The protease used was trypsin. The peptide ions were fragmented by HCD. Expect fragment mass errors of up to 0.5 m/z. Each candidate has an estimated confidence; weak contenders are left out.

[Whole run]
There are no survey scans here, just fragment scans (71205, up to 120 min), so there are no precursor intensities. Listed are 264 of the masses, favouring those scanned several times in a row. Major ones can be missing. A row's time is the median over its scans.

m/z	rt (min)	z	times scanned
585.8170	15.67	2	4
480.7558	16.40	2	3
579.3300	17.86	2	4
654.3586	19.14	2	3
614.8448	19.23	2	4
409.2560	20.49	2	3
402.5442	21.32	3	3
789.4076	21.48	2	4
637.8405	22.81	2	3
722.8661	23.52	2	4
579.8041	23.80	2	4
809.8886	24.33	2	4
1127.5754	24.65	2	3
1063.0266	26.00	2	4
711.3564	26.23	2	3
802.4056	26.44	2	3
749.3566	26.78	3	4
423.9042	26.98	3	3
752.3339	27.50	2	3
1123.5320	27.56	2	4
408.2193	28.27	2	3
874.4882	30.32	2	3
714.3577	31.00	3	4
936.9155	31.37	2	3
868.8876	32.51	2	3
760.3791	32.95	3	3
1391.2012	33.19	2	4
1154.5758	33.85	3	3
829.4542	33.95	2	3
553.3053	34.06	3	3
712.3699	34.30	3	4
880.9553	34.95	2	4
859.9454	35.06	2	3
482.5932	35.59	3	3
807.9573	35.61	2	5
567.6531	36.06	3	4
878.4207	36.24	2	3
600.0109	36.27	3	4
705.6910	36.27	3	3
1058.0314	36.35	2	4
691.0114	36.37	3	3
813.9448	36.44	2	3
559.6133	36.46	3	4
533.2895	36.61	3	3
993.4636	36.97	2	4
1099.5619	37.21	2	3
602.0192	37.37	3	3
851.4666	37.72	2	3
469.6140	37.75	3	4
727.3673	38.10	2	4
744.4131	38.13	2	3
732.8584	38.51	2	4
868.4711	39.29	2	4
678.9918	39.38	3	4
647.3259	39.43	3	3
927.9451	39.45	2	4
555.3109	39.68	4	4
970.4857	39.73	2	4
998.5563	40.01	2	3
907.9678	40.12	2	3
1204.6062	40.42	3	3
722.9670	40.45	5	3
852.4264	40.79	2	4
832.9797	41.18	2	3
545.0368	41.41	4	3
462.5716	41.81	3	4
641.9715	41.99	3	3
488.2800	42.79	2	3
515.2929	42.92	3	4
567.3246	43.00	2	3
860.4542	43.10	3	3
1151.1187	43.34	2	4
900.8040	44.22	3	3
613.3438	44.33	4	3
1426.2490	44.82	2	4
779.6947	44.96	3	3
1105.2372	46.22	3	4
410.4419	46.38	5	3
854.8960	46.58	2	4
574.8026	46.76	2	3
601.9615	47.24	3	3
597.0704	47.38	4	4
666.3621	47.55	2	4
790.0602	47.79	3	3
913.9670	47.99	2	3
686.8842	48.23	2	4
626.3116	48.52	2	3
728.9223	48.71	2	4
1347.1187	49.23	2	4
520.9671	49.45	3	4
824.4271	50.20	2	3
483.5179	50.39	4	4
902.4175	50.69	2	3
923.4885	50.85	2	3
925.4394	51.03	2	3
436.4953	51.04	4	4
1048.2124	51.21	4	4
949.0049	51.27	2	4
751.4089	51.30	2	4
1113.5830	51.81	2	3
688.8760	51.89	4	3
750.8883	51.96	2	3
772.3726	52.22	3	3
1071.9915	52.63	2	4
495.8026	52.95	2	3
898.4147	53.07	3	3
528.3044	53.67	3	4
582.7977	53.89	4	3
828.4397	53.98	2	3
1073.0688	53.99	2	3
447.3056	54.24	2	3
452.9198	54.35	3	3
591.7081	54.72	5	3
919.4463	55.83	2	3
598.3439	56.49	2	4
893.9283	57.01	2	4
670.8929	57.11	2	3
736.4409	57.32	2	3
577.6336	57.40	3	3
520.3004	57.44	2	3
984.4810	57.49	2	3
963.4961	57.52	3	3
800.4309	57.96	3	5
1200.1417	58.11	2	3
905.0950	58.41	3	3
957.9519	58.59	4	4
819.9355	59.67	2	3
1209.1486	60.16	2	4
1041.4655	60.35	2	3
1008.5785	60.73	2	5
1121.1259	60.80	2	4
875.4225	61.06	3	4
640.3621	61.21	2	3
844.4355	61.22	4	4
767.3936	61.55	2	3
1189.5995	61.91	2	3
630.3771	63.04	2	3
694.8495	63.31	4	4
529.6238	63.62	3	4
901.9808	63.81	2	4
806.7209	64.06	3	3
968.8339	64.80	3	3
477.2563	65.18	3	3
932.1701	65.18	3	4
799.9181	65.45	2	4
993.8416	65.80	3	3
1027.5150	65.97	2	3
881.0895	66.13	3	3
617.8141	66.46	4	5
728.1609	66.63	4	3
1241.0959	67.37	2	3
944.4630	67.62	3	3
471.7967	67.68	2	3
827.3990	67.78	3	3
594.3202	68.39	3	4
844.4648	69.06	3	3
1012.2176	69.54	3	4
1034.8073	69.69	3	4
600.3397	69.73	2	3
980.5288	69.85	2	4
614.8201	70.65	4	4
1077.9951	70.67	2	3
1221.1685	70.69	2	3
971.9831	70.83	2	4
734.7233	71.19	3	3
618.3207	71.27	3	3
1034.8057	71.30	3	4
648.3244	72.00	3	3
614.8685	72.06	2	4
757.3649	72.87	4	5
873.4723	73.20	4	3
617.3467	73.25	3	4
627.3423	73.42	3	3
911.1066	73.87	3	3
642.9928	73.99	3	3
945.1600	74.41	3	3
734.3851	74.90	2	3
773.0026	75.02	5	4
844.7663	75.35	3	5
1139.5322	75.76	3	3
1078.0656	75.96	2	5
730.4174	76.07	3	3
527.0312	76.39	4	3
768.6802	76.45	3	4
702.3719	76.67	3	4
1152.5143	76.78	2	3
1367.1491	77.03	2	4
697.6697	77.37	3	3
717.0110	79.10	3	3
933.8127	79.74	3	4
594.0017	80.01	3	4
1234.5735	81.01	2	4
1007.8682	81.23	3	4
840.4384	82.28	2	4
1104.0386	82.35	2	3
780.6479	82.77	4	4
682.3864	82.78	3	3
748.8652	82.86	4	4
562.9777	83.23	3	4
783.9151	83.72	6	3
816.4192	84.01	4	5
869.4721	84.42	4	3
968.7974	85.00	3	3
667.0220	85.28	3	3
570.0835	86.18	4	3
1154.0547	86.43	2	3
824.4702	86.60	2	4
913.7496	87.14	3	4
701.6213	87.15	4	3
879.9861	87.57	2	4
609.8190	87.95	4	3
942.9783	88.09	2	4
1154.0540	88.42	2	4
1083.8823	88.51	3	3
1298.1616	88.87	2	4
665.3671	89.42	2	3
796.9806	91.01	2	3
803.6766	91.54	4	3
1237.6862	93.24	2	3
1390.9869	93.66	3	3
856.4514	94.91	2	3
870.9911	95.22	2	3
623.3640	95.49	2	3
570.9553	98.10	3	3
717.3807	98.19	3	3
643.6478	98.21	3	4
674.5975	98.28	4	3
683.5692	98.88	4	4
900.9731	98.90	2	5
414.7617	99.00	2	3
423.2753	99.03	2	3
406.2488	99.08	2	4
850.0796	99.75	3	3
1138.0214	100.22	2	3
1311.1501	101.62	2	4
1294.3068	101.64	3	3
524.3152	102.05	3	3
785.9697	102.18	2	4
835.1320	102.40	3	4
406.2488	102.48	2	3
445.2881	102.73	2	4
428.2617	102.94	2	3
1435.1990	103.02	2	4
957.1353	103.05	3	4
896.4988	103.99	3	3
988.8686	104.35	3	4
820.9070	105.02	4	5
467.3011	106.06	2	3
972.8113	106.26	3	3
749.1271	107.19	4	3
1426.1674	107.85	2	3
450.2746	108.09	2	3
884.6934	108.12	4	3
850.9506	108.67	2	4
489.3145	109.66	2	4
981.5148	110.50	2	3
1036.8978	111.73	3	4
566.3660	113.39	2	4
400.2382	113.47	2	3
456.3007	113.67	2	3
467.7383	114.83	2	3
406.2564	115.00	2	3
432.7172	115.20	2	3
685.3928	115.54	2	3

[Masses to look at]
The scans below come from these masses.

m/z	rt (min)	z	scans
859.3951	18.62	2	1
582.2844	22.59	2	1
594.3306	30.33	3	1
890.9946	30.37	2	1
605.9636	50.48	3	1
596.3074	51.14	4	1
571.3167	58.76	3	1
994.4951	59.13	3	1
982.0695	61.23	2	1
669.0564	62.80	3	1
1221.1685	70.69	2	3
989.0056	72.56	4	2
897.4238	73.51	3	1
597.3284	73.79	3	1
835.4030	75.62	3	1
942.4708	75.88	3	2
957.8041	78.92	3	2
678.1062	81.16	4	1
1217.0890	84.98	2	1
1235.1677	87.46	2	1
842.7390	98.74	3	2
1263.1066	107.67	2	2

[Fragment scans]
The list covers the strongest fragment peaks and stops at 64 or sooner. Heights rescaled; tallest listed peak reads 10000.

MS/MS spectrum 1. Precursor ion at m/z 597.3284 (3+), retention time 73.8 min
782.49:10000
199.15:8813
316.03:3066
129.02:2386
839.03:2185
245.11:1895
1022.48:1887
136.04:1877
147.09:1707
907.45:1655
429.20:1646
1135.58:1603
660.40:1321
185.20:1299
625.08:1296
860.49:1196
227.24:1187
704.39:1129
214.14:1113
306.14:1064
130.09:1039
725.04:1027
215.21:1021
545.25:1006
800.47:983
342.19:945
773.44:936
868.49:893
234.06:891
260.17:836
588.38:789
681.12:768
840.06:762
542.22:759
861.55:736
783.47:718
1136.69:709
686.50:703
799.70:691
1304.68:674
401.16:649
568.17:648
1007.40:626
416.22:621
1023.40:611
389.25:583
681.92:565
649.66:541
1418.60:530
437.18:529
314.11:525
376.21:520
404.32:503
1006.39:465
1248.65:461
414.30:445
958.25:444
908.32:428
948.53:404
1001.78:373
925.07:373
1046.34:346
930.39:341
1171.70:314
Ranked matches:
1. LIDEALLDQYARELK	very strong, 99%
Annotation:
y1-H2O 129.02
Imm-Y 136.04
y1 147.09
a2 199.15
b2 227.24
y2 260.17
a3 314.11
b3 342.19
y3 389.25
b5 542.22
y4 545.25
y9 2+ 568.17
y10 2+ 625.08
y11 2+ 660.40
y12 2+ 725.04
y13-H2O 2+ 773.44
y13 2+ 782.49
y14 2+ 839.03
y7 907.45
y7 13C 908.32
y8 1022.48
y8 13C 1023.40
y9 1135.58
y9 13C 1136.69
y10 1248.65

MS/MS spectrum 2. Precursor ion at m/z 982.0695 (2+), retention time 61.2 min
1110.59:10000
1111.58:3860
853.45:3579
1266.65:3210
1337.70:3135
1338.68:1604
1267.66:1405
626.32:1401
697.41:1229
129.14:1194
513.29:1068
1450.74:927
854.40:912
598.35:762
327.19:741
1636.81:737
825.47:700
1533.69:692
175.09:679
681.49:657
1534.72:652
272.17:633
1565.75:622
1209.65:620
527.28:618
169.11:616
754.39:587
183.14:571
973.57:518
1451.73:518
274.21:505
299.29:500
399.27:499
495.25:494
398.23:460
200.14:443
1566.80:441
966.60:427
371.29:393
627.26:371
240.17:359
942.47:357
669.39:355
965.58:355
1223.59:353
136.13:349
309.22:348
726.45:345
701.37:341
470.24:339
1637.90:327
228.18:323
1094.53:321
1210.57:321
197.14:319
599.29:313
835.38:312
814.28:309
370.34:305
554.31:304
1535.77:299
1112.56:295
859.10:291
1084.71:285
Ranked matches:
1. KVVADIAGVPAQINIAEVR	very strong, 99%
Annotation:
y1 175.09
a2 200.14
b2 228.18
y2 274.21
a3 299.29
b3-H2O 309.22
b3 327.19
a4 370.34
b4 398.23
b5-H2O 495.25
b5 513.29
a6 598.35
b6 626.32
b6 13C 627.26
b7 697.41
y6 701.37
a8 726.45
b8 754.39
y7 814.28
a9 825.47
b9-H2O 835.38
b9 853.45
b9 13C 854.40
y8 942.47
y10 1110.59
y10 13C 1111.58
y11 1209.65
y11 13C 1210.57
y12 1266.65
y12 13C 1267.66
y13 1337.70
y13 13C 1338.68
y14 1450.74
y14 13C 1451.73
y15 1565.75
y15 13C 1566.80
y16 1636.81
y16 13C 1637.90

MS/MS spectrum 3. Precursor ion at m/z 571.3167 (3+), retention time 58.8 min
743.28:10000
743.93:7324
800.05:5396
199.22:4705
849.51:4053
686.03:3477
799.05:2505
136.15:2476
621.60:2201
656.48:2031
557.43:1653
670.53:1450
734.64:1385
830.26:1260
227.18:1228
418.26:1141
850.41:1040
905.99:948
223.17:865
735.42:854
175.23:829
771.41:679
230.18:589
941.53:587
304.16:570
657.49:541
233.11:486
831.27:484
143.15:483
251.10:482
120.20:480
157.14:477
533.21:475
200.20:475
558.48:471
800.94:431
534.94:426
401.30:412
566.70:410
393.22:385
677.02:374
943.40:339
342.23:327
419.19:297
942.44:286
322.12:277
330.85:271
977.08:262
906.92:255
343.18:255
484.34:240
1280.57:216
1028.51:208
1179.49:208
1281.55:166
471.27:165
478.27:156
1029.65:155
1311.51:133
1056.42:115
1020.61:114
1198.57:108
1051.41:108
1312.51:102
Ranked matches:
1. LLDEGRAGEN[Deamidated]VGVLLR	strong, 95%
Annotation:
y1-H2O 157.14
y1 175.23
a2 199.22
b2 227.18
b3 342.23
y3 401.30
b4 471.27
y5 557.43
y5 13C 558.48
y12 2+ 621.60
y6 656.48
y6 13C 657.49
y13-H2O 2+ 677.02
y13 2+ 686.03
y14-H2O 2+ 734.64
y14 2+ 743.28
y7 771.41
y15 2+ 800.05
b9 941.53
b9 13C 942.44

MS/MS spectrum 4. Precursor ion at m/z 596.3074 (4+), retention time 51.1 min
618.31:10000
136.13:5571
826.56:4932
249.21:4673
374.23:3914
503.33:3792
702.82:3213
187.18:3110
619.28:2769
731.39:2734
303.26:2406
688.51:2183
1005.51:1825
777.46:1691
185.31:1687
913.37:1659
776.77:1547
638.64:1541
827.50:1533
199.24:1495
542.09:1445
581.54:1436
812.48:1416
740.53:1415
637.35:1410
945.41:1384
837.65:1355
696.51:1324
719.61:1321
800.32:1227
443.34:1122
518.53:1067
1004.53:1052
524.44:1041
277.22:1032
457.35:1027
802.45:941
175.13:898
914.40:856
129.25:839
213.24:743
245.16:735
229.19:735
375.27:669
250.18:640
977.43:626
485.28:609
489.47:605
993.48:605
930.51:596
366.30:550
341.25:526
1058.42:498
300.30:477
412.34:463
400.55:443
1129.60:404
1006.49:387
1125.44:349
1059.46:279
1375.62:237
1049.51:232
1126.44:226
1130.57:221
Ranked matches:
1. YIN[Deamidated]DRHLPDKAIDVIDEAGAR	strong, 90%
2. YINDR[Deamidated]HLPDKAIDVIDEAGAR	very weak, 5%
The site of the modification is ambiguous.
Annotation (first sequence):
Imm-Y 136.13
y1 175.13
y2-NH3 229.19
a2 249.21
b2 277.22
y3 303.26
y7 2+ 366.30
y4 374.23
b7 2+ 457.35
y5-H2O 485.28
y5 503.33
b13 3+ 518.53
y6 618.31
y6 13C 619.28
y19 3+ 702.82
b12 2+ 719.61
y7 731.39
y20 3+ 740.53
b13 2+ 776.77
b6 800.32
y8-H2O 812.48
b14 2+ 826.56
b7 913.37
b7 13C 914.40
y9 945.41
b8-NH3 993.48
b9 1125.44
b9 13C 1126.44
y11 1129.60
y11 13C 1130.57

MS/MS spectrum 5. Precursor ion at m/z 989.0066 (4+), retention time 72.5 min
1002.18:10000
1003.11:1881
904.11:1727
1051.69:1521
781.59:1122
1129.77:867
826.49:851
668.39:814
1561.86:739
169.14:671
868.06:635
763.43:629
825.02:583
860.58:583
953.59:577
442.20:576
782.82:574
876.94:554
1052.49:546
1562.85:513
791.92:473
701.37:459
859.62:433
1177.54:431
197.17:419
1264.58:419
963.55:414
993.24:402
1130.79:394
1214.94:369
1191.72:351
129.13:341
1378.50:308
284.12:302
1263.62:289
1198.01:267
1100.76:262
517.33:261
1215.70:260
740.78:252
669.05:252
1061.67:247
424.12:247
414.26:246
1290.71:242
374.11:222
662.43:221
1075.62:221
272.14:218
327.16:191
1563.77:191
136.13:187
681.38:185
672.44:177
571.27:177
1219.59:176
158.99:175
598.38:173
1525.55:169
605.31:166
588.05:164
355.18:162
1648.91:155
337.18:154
Ranked matches:
1. GTGFNQNNGTGSENFGLGVVPVSASPSSVEVHPVLEKLK	very strong, 99%
Annotation:
y1-H2O 129.13
b2 158.99
y4 517.33
b6 605.31
y19 3+ 668.39
y14 2+ 781.59
y15 2+ 825.02
y7 826.49
y16 2+ 860.58
y17 2+ 904.11
y18 2+ 953.59
y8 963.55
y19-H2O 2+ 993.24
y19 2+ 1002.18
y20 2+ 1051.69
y22 2+ 1129.77
y10 1191.72
y24 2+ 1214.94
b13 1264.58
y11 1290.71
b14 1378.50
b15 1525.55
y14 1561.86
y14 13C 1562.85
y15 1648.91

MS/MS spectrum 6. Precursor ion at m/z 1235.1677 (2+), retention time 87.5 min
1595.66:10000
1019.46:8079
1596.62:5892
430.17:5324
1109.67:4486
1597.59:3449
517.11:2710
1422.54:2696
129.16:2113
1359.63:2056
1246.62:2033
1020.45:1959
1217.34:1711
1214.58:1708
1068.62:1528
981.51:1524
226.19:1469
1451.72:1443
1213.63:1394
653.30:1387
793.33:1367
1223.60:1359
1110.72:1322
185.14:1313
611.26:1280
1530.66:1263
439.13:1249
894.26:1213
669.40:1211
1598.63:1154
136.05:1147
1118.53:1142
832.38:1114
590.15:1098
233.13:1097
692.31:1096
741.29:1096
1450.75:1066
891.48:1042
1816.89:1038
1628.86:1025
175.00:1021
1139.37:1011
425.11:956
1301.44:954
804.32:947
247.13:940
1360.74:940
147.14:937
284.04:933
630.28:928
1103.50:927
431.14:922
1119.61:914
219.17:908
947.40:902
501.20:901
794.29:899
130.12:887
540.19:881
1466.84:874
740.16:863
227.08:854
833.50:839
Ranked matches:
1. [Formyl]-NKPATLSTGLVIQVPEYLSPGEK	very weak, 30%
2. NKPAT[Formyl]LSTGLVIQVPEYLSPGEK	very weak, 20%
3. NK[Formyl]PATLSTGLVIQVPEYLSPGEK	very weak, 5%
The site of the modification is ambiguous.
Annotation (first sequence):
Imm-Y 136.05
y1 147.14
y4 430.17
y4 13C 431.14
b4 439.13
y5 517.11
b5 540.19
y6 630.28
b6 653.30
y7 793.33
y7 13C 794.29
y9 1019.46
y9 13C 1020.45
y10 1118.53
y10 13C 1119.61
b12 1223.60
y11 1246.62
y12 1359.63
y12 13C 1360.74
b14 1450.75
y15 1628.86
y17 1816.89

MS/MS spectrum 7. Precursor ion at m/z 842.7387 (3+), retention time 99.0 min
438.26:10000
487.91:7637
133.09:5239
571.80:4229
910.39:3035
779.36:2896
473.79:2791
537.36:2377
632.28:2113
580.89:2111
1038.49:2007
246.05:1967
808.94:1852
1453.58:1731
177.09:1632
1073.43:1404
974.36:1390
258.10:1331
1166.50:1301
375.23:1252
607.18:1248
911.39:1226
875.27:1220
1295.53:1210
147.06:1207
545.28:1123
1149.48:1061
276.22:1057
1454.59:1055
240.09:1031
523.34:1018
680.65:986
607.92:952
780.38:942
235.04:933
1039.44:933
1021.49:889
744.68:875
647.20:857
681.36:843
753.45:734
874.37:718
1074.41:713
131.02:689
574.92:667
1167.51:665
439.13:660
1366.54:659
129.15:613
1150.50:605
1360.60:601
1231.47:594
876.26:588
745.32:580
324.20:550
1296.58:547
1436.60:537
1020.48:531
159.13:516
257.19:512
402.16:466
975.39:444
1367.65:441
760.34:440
Ranked matches:
1. [Carbamyl]-AMTYHLDVVSAEQQMFSGLVEK	weak, 60%
Annotation:
y1-H2O 129.15
y1 147.06
b2 246.05
y2-H2O 258.10
y2 276.22
b5 2+ 324.20
y3 375.23
b7 2+ 438.26
b8 2+ 487.91
b9 2+ 537.36
y5 545.28
b10-H2O 2+ 571.80
b10 2+ 580.89
b11-H2O 2+ 607.18
y6 632.28
b5 647.20
b12 2+ 680.65
b13 2+ 744.68
b6 760.34
y7 779.36
y7 13C 780.38
b14 2+ 808.94
b15 2+ 874.37
b7 875.27
b7 13C 876.26
y8 910.39
y8 13C 911.39
b8 974.36
b8 13C 975.39
y9-H2O 1020.48
y9-NH3 1021.49
y9 1038.49
y9 13C 1039.44
b9 1073.43
b9 13C 1074.41
y10-NH3 1149.48
y10-NH3 13C 1150.50
y10 1166.50
y10 13C 1167.51
b11 1231.47
y11 1295.53
y11 13C 1296.58
b12 1360.60
y12 1366.54
y12 13C 1367.65
y13-NH3 1436.60
y13 1453.58
y13 13C 1454.59

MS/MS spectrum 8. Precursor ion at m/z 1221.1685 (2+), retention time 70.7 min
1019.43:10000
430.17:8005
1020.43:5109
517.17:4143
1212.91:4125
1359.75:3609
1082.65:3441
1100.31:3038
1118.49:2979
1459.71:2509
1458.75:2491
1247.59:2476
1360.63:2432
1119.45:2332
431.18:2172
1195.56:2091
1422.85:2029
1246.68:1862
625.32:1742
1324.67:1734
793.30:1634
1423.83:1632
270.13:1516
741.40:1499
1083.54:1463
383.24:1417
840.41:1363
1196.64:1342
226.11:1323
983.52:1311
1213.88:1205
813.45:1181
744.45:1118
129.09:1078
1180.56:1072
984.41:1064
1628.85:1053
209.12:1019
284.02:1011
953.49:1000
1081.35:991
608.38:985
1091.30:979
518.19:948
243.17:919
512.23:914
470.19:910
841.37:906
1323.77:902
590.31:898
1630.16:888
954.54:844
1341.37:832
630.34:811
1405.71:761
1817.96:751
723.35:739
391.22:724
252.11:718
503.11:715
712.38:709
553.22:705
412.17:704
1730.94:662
Ranked matches:
1. NKPATLSTGLVIQVPEYLSPGEK	very strong, 99%
Annotation:
y1-H2O 129.09
b2-NH3 226.11
b2 243.17
a4 383.24
y4-H2O 412.17
y4 430.17
y4 13C 431.18
b5 512.23
y5 517.17
y5 13C 518.19
b6-NH3 608.38
b6 625.32
y6 630.34
b7 712.38
y7 793.30
b8 813.45
b10 983.52
y9 1019.43
y9 13C 1020.43
b11 1082.65
b11 13C 1083.54
y21 2+ 1100.31
y10 1118.49
y10 13C 1119.45
b12 1195.56
b12 13C 1196.64
y11 1246.68
b13 1323.77
y12 1359.75
y12 13C 1360.63
b14-NH3 1405.71
b14 1422.85
b14 13C 1423.83
y13 1458.75
y13 13C 1459.71
y15 1628.85

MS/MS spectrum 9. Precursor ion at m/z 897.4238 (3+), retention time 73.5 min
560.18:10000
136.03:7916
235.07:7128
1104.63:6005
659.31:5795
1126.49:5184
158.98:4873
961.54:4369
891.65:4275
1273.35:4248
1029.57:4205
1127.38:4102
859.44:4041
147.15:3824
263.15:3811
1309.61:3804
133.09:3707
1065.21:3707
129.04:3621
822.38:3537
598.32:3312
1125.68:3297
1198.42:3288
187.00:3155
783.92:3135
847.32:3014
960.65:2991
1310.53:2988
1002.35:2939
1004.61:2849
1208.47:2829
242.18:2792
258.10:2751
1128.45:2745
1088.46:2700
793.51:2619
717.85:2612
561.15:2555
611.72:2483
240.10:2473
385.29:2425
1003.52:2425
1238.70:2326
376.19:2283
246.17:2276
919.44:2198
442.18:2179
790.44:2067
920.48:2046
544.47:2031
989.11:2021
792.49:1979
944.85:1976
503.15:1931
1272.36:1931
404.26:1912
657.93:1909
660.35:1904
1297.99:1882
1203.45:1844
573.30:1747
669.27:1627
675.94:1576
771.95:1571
Ranked matches:
1. DAEGMEHHVSEETLDAFRLFTQK	very strong, 99%
Annotation:
y1-H2O 129.04
y1 147.15
a2 158.98
b2 187.00
y2-NH3 258.10
y3 376.19
b11 2+ 611.72
y13-H2O 2+ 790.44
y6 792.49
y22 3+ 859.44
precursor-H2O 3+ 891.65
y17 2+ 1029.57
y9 1125.68
b21 2+ 1208.47
y10 1238.70

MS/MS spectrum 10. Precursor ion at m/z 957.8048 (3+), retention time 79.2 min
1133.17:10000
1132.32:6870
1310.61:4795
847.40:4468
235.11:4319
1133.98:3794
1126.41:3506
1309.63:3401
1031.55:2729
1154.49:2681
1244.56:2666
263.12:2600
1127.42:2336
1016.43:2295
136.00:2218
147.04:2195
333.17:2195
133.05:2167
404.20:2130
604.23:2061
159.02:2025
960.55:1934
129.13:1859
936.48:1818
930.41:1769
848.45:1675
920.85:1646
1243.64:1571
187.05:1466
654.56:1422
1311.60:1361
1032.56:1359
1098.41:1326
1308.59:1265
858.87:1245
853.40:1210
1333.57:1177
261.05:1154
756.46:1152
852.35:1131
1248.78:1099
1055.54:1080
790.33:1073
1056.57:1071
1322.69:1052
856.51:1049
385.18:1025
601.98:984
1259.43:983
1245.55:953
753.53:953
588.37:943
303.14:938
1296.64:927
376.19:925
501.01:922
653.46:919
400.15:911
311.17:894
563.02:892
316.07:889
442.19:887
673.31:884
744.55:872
Ranked matches: no confident match

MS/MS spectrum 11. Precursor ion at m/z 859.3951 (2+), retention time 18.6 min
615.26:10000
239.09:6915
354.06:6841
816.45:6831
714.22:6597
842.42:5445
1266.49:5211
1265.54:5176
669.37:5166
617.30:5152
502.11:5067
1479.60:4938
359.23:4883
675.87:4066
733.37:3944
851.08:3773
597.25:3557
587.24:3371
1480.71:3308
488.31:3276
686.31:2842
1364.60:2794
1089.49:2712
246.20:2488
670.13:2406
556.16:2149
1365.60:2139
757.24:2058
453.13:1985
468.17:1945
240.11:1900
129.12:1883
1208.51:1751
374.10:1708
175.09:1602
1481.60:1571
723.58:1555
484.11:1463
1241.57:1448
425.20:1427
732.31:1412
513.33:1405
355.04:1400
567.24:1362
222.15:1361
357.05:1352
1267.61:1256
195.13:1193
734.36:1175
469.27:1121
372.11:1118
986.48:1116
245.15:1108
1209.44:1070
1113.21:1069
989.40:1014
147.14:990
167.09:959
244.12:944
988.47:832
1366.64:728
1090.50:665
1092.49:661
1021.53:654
Ranked matches:
1. THDVGGYYYEKTER	very strong, 99%
Annotation:
y1 175.09
b2 239.09
b3 354.06
b3 13C 355.04
a4 425.20
b4 453.13
b6 567.24
y7 988.47
y9 1208.51
y9 13C 1209.44
y10 1265.54
y11 1364.60
y11 13C 1365.60
y12 1479.60
y12 13C 1480.71

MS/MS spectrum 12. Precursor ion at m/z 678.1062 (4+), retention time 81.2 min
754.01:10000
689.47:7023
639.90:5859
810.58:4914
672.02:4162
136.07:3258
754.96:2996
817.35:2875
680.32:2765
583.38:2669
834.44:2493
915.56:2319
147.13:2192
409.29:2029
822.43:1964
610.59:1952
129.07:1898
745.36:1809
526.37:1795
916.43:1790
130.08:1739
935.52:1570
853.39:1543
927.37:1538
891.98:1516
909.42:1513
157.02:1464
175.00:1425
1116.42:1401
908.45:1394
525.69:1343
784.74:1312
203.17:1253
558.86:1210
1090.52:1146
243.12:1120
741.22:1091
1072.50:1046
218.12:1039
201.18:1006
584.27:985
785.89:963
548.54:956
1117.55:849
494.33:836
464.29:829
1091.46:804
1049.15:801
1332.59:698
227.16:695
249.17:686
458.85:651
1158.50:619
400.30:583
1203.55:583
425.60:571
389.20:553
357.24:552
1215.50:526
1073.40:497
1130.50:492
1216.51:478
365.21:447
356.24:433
Ranked matches:
1. ALYQHGAVSYLEVLDAERSLFATR	very strong, 99%
Annotation:
Imm-Y 136.07
y1-H2O or a2 157.02
y1 175.00
b9 2+ 464.29
y4 494.33
y9 2+ 525.69
y10 2+ 583.38
y11 2+ 639.90
y12 2+ 689.47
b7 741.22
y13 2+ 754.01
y14 2+ 810.58
b8-H2O 822.43
y15 2+ 891.98
b9-H2O 909.42
b9 927.37
y16 2+ 935.52
y19 2+ 1049.15
b10-H2O 1072.50
b10-H2O 13C 1073.40
b10 1090.52
b10 13C 1091.46
b11 1203.55
b12 1332.59

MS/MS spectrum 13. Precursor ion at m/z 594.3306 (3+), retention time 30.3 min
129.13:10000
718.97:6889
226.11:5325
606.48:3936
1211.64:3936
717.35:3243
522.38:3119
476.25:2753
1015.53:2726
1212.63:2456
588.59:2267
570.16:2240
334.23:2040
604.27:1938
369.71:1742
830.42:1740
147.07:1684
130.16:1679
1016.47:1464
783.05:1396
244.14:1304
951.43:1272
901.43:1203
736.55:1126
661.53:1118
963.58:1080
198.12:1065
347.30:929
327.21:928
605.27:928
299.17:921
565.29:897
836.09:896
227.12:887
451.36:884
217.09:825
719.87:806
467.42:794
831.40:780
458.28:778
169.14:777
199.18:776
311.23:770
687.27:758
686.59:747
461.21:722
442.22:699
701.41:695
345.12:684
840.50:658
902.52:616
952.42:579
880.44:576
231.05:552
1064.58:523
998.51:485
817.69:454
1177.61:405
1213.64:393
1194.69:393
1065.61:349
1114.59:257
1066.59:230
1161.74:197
Ranked matches:
1. TDKPQPVNALLKEAEK	very strong, 99%
Annotation:
y1-H2O 129.13
y1 147.07
b2 217.09
b6 2+ 334.23
b3 345.12
b4 442.22
y8 2+ 451.36
y4 or b9 2+ 476.25
y14 3+ 522.38
b5 570.16
precursor-H2O 3+ 588.59
y5 604.27
y5 13C 605.27
y11 2+ 606.48
y12-H2O 2+ 661.53
y6 717.35
y13 2+ 718.97
y14 2+ 783.05
y7 830.42
y15 2+ 840.50
b8 880.44
y8 901.43
y8 13C 902.52
b9 951.43
b9 13C 952.42
y9-NH3 998.51
y9 1015.53
y9 13C 1016.47
b10 1064.58
b10 13C 1065.61
y10 1114.59
b11 1177.61
y11-NH3 1194.69
y11 1211.64
y11 13C 1212.63

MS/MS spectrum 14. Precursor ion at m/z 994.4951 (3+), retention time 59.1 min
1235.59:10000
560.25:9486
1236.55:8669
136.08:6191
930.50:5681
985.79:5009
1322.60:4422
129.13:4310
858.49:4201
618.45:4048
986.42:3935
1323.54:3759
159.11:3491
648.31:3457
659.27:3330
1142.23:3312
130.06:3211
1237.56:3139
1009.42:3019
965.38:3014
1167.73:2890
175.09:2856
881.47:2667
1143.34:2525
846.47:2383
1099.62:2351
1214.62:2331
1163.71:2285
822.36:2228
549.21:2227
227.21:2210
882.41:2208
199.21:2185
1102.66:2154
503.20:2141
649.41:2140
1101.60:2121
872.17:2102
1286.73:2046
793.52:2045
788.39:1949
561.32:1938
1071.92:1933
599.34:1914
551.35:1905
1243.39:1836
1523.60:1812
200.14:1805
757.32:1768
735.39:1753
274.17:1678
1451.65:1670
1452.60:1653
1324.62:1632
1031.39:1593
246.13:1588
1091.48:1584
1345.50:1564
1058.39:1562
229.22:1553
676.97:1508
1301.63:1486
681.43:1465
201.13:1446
Ranked matches:
1. YSVAKVPASPTLSSAAESPEGASLYDEVR	strong, 90%
Annotation:
Imm-Y 136.08
y1 175.09
y2 274.17
b5 549.21
b11 2+ 551.35
y11 2+ 618.45
b6 648.31
y5 681.43
y15-H2O 2+ or a8 788.39
y7 881.47
y9 1009.42
b11 1101.60
b24-H2O 2+ 1142.23
y23 2+ 1167.73
b12 1214.62
y11 1235.59
y11 13C 1236.55
b13 1301.63
y12 1322.60
y12 13C 1323.54
y13 1451.65
y13 13C 1452.60

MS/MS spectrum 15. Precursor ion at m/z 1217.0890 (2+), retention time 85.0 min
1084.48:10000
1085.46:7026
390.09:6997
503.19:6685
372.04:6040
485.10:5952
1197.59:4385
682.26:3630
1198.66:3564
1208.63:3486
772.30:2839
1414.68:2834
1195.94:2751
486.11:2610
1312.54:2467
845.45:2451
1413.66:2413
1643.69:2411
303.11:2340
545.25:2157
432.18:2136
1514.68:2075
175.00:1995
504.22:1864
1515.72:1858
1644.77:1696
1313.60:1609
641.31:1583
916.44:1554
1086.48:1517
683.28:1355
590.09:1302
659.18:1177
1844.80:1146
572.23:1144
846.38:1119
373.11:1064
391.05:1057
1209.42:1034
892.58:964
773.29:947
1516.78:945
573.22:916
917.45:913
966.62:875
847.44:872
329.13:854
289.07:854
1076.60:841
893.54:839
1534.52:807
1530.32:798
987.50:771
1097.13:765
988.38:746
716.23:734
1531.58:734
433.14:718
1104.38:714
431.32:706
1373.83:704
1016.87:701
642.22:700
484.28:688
Ranked matches:
1. [Carbamyl]-MNTISSLETTDLPAAYHIEQR	strong, 90%
Annotation:
b1 or y1 175.00
b2 289.07
y2 303.11
b3-H2O 372.04
b3 390.09
b3 13C 391.05
y3 432.18
y3 13C 433.14
b4-H2O 485.10
b4 503.19
b4 13C 504.22
y4 545.25
b5-H2O 572.23
b5 590.09
b6-H2O 659.18
y5 682.26
y5 13C 683.28
b7-H2O 772.30
y6 845.45
y6 13C 846.38
y7 916.44
y7 13C 917.45
y8 987.50
y9 1084.48
y9 13C 1085.46
b10-NH3 1104.38
y10 1197.59
y10 13C 1198.66
y11 1312.54
y11 13C 1313.60
y12 1413.66
y13 1514.68
y13 13C 1515.72
y14 1643.69
y14 13C 1644.77

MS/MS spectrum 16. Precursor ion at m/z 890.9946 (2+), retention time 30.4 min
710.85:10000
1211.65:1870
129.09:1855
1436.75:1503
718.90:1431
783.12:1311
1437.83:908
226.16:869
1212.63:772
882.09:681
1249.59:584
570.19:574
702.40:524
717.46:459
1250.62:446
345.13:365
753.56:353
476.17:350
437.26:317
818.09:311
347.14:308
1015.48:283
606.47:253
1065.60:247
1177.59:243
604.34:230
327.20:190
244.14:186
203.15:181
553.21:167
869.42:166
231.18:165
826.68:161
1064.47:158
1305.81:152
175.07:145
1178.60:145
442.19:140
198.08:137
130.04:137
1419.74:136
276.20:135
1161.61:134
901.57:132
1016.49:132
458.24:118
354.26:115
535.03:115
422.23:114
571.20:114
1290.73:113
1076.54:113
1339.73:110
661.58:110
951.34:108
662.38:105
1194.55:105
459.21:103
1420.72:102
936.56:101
Same neutral mass as scan 13, in a different charge state and at about the same time. Recurring here: that scan's b11, y5, y6, y9, y11, y11 2+, y13 2+ and y14 2+.
Ranked matches:
1. TDKPQPVNALLKEAEK	very strong, 99%
Annotation:
y1-H2O 129.09
b3 345.13
y3 347.14
y4 476.17
b5 570.19
b5 13C 571.20
y5 604.34
y11 2+ 606.47
y6 717.46
y13 2+ 718.90
b14 2+ 753.56
y14 2+ 783.12
b15 2+ 818.09
precursor-H2O 2+ 882.09
y9 1015.48
y9 13C 1016.49
b10 1064.47
b11 1177.59
b11 13C 1178.60
y11 1211.65
y11 13C 1212.63
y13 1436.75
y13 13C 1437.83

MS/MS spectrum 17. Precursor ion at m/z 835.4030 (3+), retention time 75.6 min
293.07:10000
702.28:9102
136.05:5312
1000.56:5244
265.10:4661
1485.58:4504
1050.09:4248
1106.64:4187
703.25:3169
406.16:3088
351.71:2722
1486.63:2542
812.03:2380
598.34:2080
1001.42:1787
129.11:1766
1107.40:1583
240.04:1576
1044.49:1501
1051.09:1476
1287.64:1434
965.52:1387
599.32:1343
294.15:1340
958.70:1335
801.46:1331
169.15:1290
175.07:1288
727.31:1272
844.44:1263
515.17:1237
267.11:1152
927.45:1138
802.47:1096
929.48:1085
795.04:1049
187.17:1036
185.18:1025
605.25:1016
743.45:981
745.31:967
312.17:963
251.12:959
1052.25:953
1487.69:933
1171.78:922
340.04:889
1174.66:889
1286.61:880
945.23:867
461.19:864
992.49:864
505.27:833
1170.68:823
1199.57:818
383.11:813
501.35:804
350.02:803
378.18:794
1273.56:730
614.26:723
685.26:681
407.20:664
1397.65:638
Ranked matches:
1. YEIVFMVHPDQSEQVPGMIER	very strong, 99%
Annotation:
Imm-Y 136.05
y1 175.07
a2 265.10
b2 293.07
y6 2+ 351.71
a3 378.18
b3 406.16
b3 13C 407.20
b4 505.27
y5 605.25
y6-NH3 685.26
y6 702.28
y6 13C 703.25
y13 2+ 743.45
y7 801.46
y14 2+ 812.03
y8 929.48
y17 2+ 1000.56
b18 2+ 1044.49
y18 2+ 1050.09
y19 2+ 1106.64
y11 1273.56
y13 1485.58
y13 13C 1486.63

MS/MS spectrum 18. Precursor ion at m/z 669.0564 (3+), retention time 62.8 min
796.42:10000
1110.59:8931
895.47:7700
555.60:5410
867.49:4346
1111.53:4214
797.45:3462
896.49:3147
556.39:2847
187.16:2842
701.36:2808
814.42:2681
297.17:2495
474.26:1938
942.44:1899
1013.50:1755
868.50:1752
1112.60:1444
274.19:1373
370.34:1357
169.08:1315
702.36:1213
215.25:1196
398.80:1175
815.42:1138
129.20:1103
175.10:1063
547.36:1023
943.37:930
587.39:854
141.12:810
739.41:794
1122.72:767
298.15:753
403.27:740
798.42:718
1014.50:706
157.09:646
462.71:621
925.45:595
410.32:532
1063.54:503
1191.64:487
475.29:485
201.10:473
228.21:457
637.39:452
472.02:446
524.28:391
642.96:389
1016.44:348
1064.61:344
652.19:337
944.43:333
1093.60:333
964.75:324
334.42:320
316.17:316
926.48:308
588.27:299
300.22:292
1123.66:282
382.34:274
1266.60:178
Ranked matches: unassigned

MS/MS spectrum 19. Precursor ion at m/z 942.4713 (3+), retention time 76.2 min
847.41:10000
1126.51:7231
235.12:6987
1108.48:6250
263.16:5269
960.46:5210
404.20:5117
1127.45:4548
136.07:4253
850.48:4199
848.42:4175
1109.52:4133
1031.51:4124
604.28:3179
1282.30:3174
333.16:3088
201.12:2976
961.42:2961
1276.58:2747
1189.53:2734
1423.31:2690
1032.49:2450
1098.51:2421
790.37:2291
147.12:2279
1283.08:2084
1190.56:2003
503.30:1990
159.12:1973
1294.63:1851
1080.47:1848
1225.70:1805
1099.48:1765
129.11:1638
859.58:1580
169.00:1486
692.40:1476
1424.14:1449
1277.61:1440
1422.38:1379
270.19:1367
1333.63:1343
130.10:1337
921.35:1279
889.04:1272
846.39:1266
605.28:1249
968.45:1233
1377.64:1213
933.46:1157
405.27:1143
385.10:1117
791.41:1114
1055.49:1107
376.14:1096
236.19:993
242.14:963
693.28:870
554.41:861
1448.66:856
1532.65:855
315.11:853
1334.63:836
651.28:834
Ranked matches:
1. YVLTGRYDSAPAT[Dehydrated]DGSGTALGWTVAWK	weak, 55%
2. YVLTGRYDSAPATD[Dehydrated]GSGTALGWTVAWK	very weak, 35%
The site of the modification is ambiguous.
Annotation (first sequence):
y1-H2O 129.11
Imm-Y 136.07
y1 147.12
Imm-W 159.12
a2 235.12
b2 263.16
y2-H2O 315.11
y2 333.16
b3 376.14
y3 404.20
y3 13C 405.27
y4 503.30
y5 604.28
y5 13C 605.28
y6 790.37
y6 13C 791.41
y7 847.41
y7 13C 848.42
y17 2+ 850.48
b18-H2O 2+ 889.04
b19 2+ 933.46
y8 960.46
y8 13C 961.42
b8 968.45
y9 1031.51
y9 13C 1032.49
b9 1055.49
a10 1098.51
b10-H2O 1108.48
b10-H2O 13C 1109.52
b10 1126.51
b10 13C 1127.45
y11 1189.53
y11 13C 1190.56
y24 2+ 1225.70
y12 1276.58
y25 2+ 1282.30
b12 1294.63
y13 1333.63
y13 13C 1334.63
b13 1377.64
y14 1448.66
b15-NH3 1532.65

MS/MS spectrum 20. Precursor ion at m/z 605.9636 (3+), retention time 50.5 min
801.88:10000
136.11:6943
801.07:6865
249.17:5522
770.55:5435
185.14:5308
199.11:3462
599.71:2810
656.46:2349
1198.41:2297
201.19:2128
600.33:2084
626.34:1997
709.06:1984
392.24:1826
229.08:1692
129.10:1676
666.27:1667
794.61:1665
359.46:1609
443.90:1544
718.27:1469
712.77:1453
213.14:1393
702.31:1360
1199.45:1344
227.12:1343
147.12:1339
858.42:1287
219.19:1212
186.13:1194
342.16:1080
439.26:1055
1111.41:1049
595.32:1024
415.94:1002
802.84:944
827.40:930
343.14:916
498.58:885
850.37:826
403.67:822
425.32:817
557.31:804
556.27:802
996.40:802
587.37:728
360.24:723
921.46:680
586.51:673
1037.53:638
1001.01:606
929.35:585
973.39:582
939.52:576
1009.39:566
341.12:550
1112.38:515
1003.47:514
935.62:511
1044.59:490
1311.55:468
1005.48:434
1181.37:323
Ranked matches:
1. YLDLISN[Deamidated]DESRNTFK	strong, 85%
2. YLDLISNDESRN[Deamidated]TFK	very weak, 15%
The site of the modification is ambiguous.
Annotation (first sequence):
y1-H2O 129.10
Imm-Y 136.11
y1 147.12
a2 249.17
b3 392.24
y8 2+ 498.58
y9 2+ 556.27
y10 2+ 599.71
y11 2+ 656.46
b12-H2O 2+ 702.31
y12 2+ 712.77
y13 2+ 770.55
b8 935.62
y8 996.40
y9 1111.41
y9 13C 1112.38
y10 1198.41
y10 13C 1199.45
y11 1311.55

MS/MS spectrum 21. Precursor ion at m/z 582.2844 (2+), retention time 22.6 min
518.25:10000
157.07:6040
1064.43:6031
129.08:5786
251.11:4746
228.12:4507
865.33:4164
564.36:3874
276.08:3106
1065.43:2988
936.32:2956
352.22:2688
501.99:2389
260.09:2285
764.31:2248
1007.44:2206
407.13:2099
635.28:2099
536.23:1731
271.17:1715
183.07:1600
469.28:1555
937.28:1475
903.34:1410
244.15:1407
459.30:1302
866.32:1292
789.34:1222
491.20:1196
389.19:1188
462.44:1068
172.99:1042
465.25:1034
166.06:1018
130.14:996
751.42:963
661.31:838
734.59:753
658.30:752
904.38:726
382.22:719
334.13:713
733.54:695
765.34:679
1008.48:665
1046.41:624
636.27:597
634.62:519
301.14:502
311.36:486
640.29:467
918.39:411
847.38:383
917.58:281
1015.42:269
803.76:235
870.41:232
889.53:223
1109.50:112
Ranked matches:
1. VGAATEVEMKE	very strong, 99%
Annotation:
a2 129.08
b2 157.07
b3 228.12
a4 271.17
y2 276.08
b5-H2O 382.22
y3-H2O 389.19
y3 407.13
y4 536.23
y5 635.28
y5 13C 636.27
y6 764.31
y6 13C 765.34
y7-H2O 847.38
y7 865.33
y7 13C 866.32
b9-H2O 870.41
y8-H2O 918.39
y8 936.32
y8 13C 937.28
y9 1007.44
y9 13C 1008.48
y10-H2O 1046.41
y10 1064.43
y10 13C 1065.43

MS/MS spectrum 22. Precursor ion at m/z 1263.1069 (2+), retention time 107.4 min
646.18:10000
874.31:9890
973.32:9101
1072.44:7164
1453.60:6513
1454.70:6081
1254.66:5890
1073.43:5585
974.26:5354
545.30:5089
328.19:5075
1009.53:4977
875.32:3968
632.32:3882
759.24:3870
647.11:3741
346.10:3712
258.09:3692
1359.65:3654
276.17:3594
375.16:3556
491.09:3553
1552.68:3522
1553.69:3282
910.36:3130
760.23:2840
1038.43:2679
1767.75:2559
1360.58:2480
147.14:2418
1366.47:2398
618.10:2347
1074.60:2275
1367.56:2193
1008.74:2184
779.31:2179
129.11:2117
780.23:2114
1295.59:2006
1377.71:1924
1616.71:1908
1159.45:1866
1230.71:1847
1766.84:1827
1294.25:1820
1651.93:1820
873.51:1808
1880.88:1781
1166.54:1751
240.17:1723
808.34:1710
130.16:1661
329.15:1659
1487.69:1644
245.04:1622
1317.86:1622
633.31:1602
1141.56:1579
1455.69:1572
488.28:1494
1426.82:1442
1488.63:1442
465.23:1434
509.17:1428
Ranked matches:
1. [Acetyl]-AMTYHLDVVSAEQQMFSGLVEK	very strong, 99%
Annotation:
y1-H2O 129.11
y1 147.14
b2 245.04
y2-H2O 258.09
y2 276.17
b3 346.10
y3 375.16
y4 488.28
b4-H2O 491.09
b4 509.17
y5 545.30
y6 632.32
y6 13C 633.31
b5 646.18
b5 13C 647.11
b6 759.24
y7 779.31
b14 2+ 808.34
b7 874.31
b7 13C 875.32
y8 910.36
b8 973.32
b8 13C 974.26
y9 1038.43
b9 1072.44
b9 13C 1073.43
b10-H2O 1141.56
b10 1159.45
y10 1166.54
y11 1295.59
b12 1359.65
b12 13C 1360.58
y12 1366.47
y12 13C 1367.56
y13 1453.60
y13 13C 1454.70
b13 1487.69
b13 13C 1488.63
y14 1552.68
y14 13C 1553.69
y15 1651.93
y16 1766.84

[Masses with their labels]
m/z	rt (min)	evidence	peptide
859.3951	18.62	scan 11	THDVGGYYYEKTER
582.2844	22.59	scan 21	VGAATEVEMKE
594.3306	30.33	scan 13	TDKPQPVNALLKEAEK
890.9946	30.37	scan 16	TDKPQPVNALLKEAEK
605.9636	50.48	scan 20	YLDLISN[Deamidated]DESRNTFK (site uncertain)
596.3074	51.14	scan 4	YIN[Deamidated]DRHLPDKAIDVIDEAGAR (site uncertain)
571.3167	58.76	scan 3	LLDEGRAGEN[Deamidated]VGVLLR
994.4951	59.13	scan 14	YSVAKVPASPTLSSAAESPEGASLYDEVR
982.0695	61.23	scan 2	KVVADIAGVPAQINIAEVR
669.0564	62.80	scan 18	not assigned
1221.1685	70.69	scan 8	NKPATLSTGLVIQVPEYLSPGEK
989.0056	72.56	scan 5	GTGFNQNNGTGSENFGLGVVPVSASPSSVEVHPVLEKLK
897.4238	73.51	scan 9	DAEGMEHHVSEETLDAFRLFTQK
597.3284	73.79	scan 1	LIDEALLDQYARELK
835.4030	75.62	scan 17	YEIVFMVHPDQSEQVPGMIER
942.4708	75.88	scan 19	YVLTGRYDSAPAT[Dehydrated]DGSGTALGWTVAWK (site uncertain)
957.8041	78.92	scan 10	not assigned
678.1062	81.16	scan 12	ALYQHGAVSYLEVLDAERSLFATR
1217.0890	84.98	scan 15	[Carbamyl]-MNTISSLETTDLPAAYHIEQR
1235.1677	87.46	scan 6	[Formyl]-NKPATLSTGLVIQVPEYLSPGEK (only a guess)
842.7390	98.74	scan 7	[Carbamyl]-AMTYHLDVVSAEQQMFSGLVEK (uncertain)
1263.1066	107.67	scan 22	[Acetyl]-AMTYHLDVVSAEQQMFSGLVEK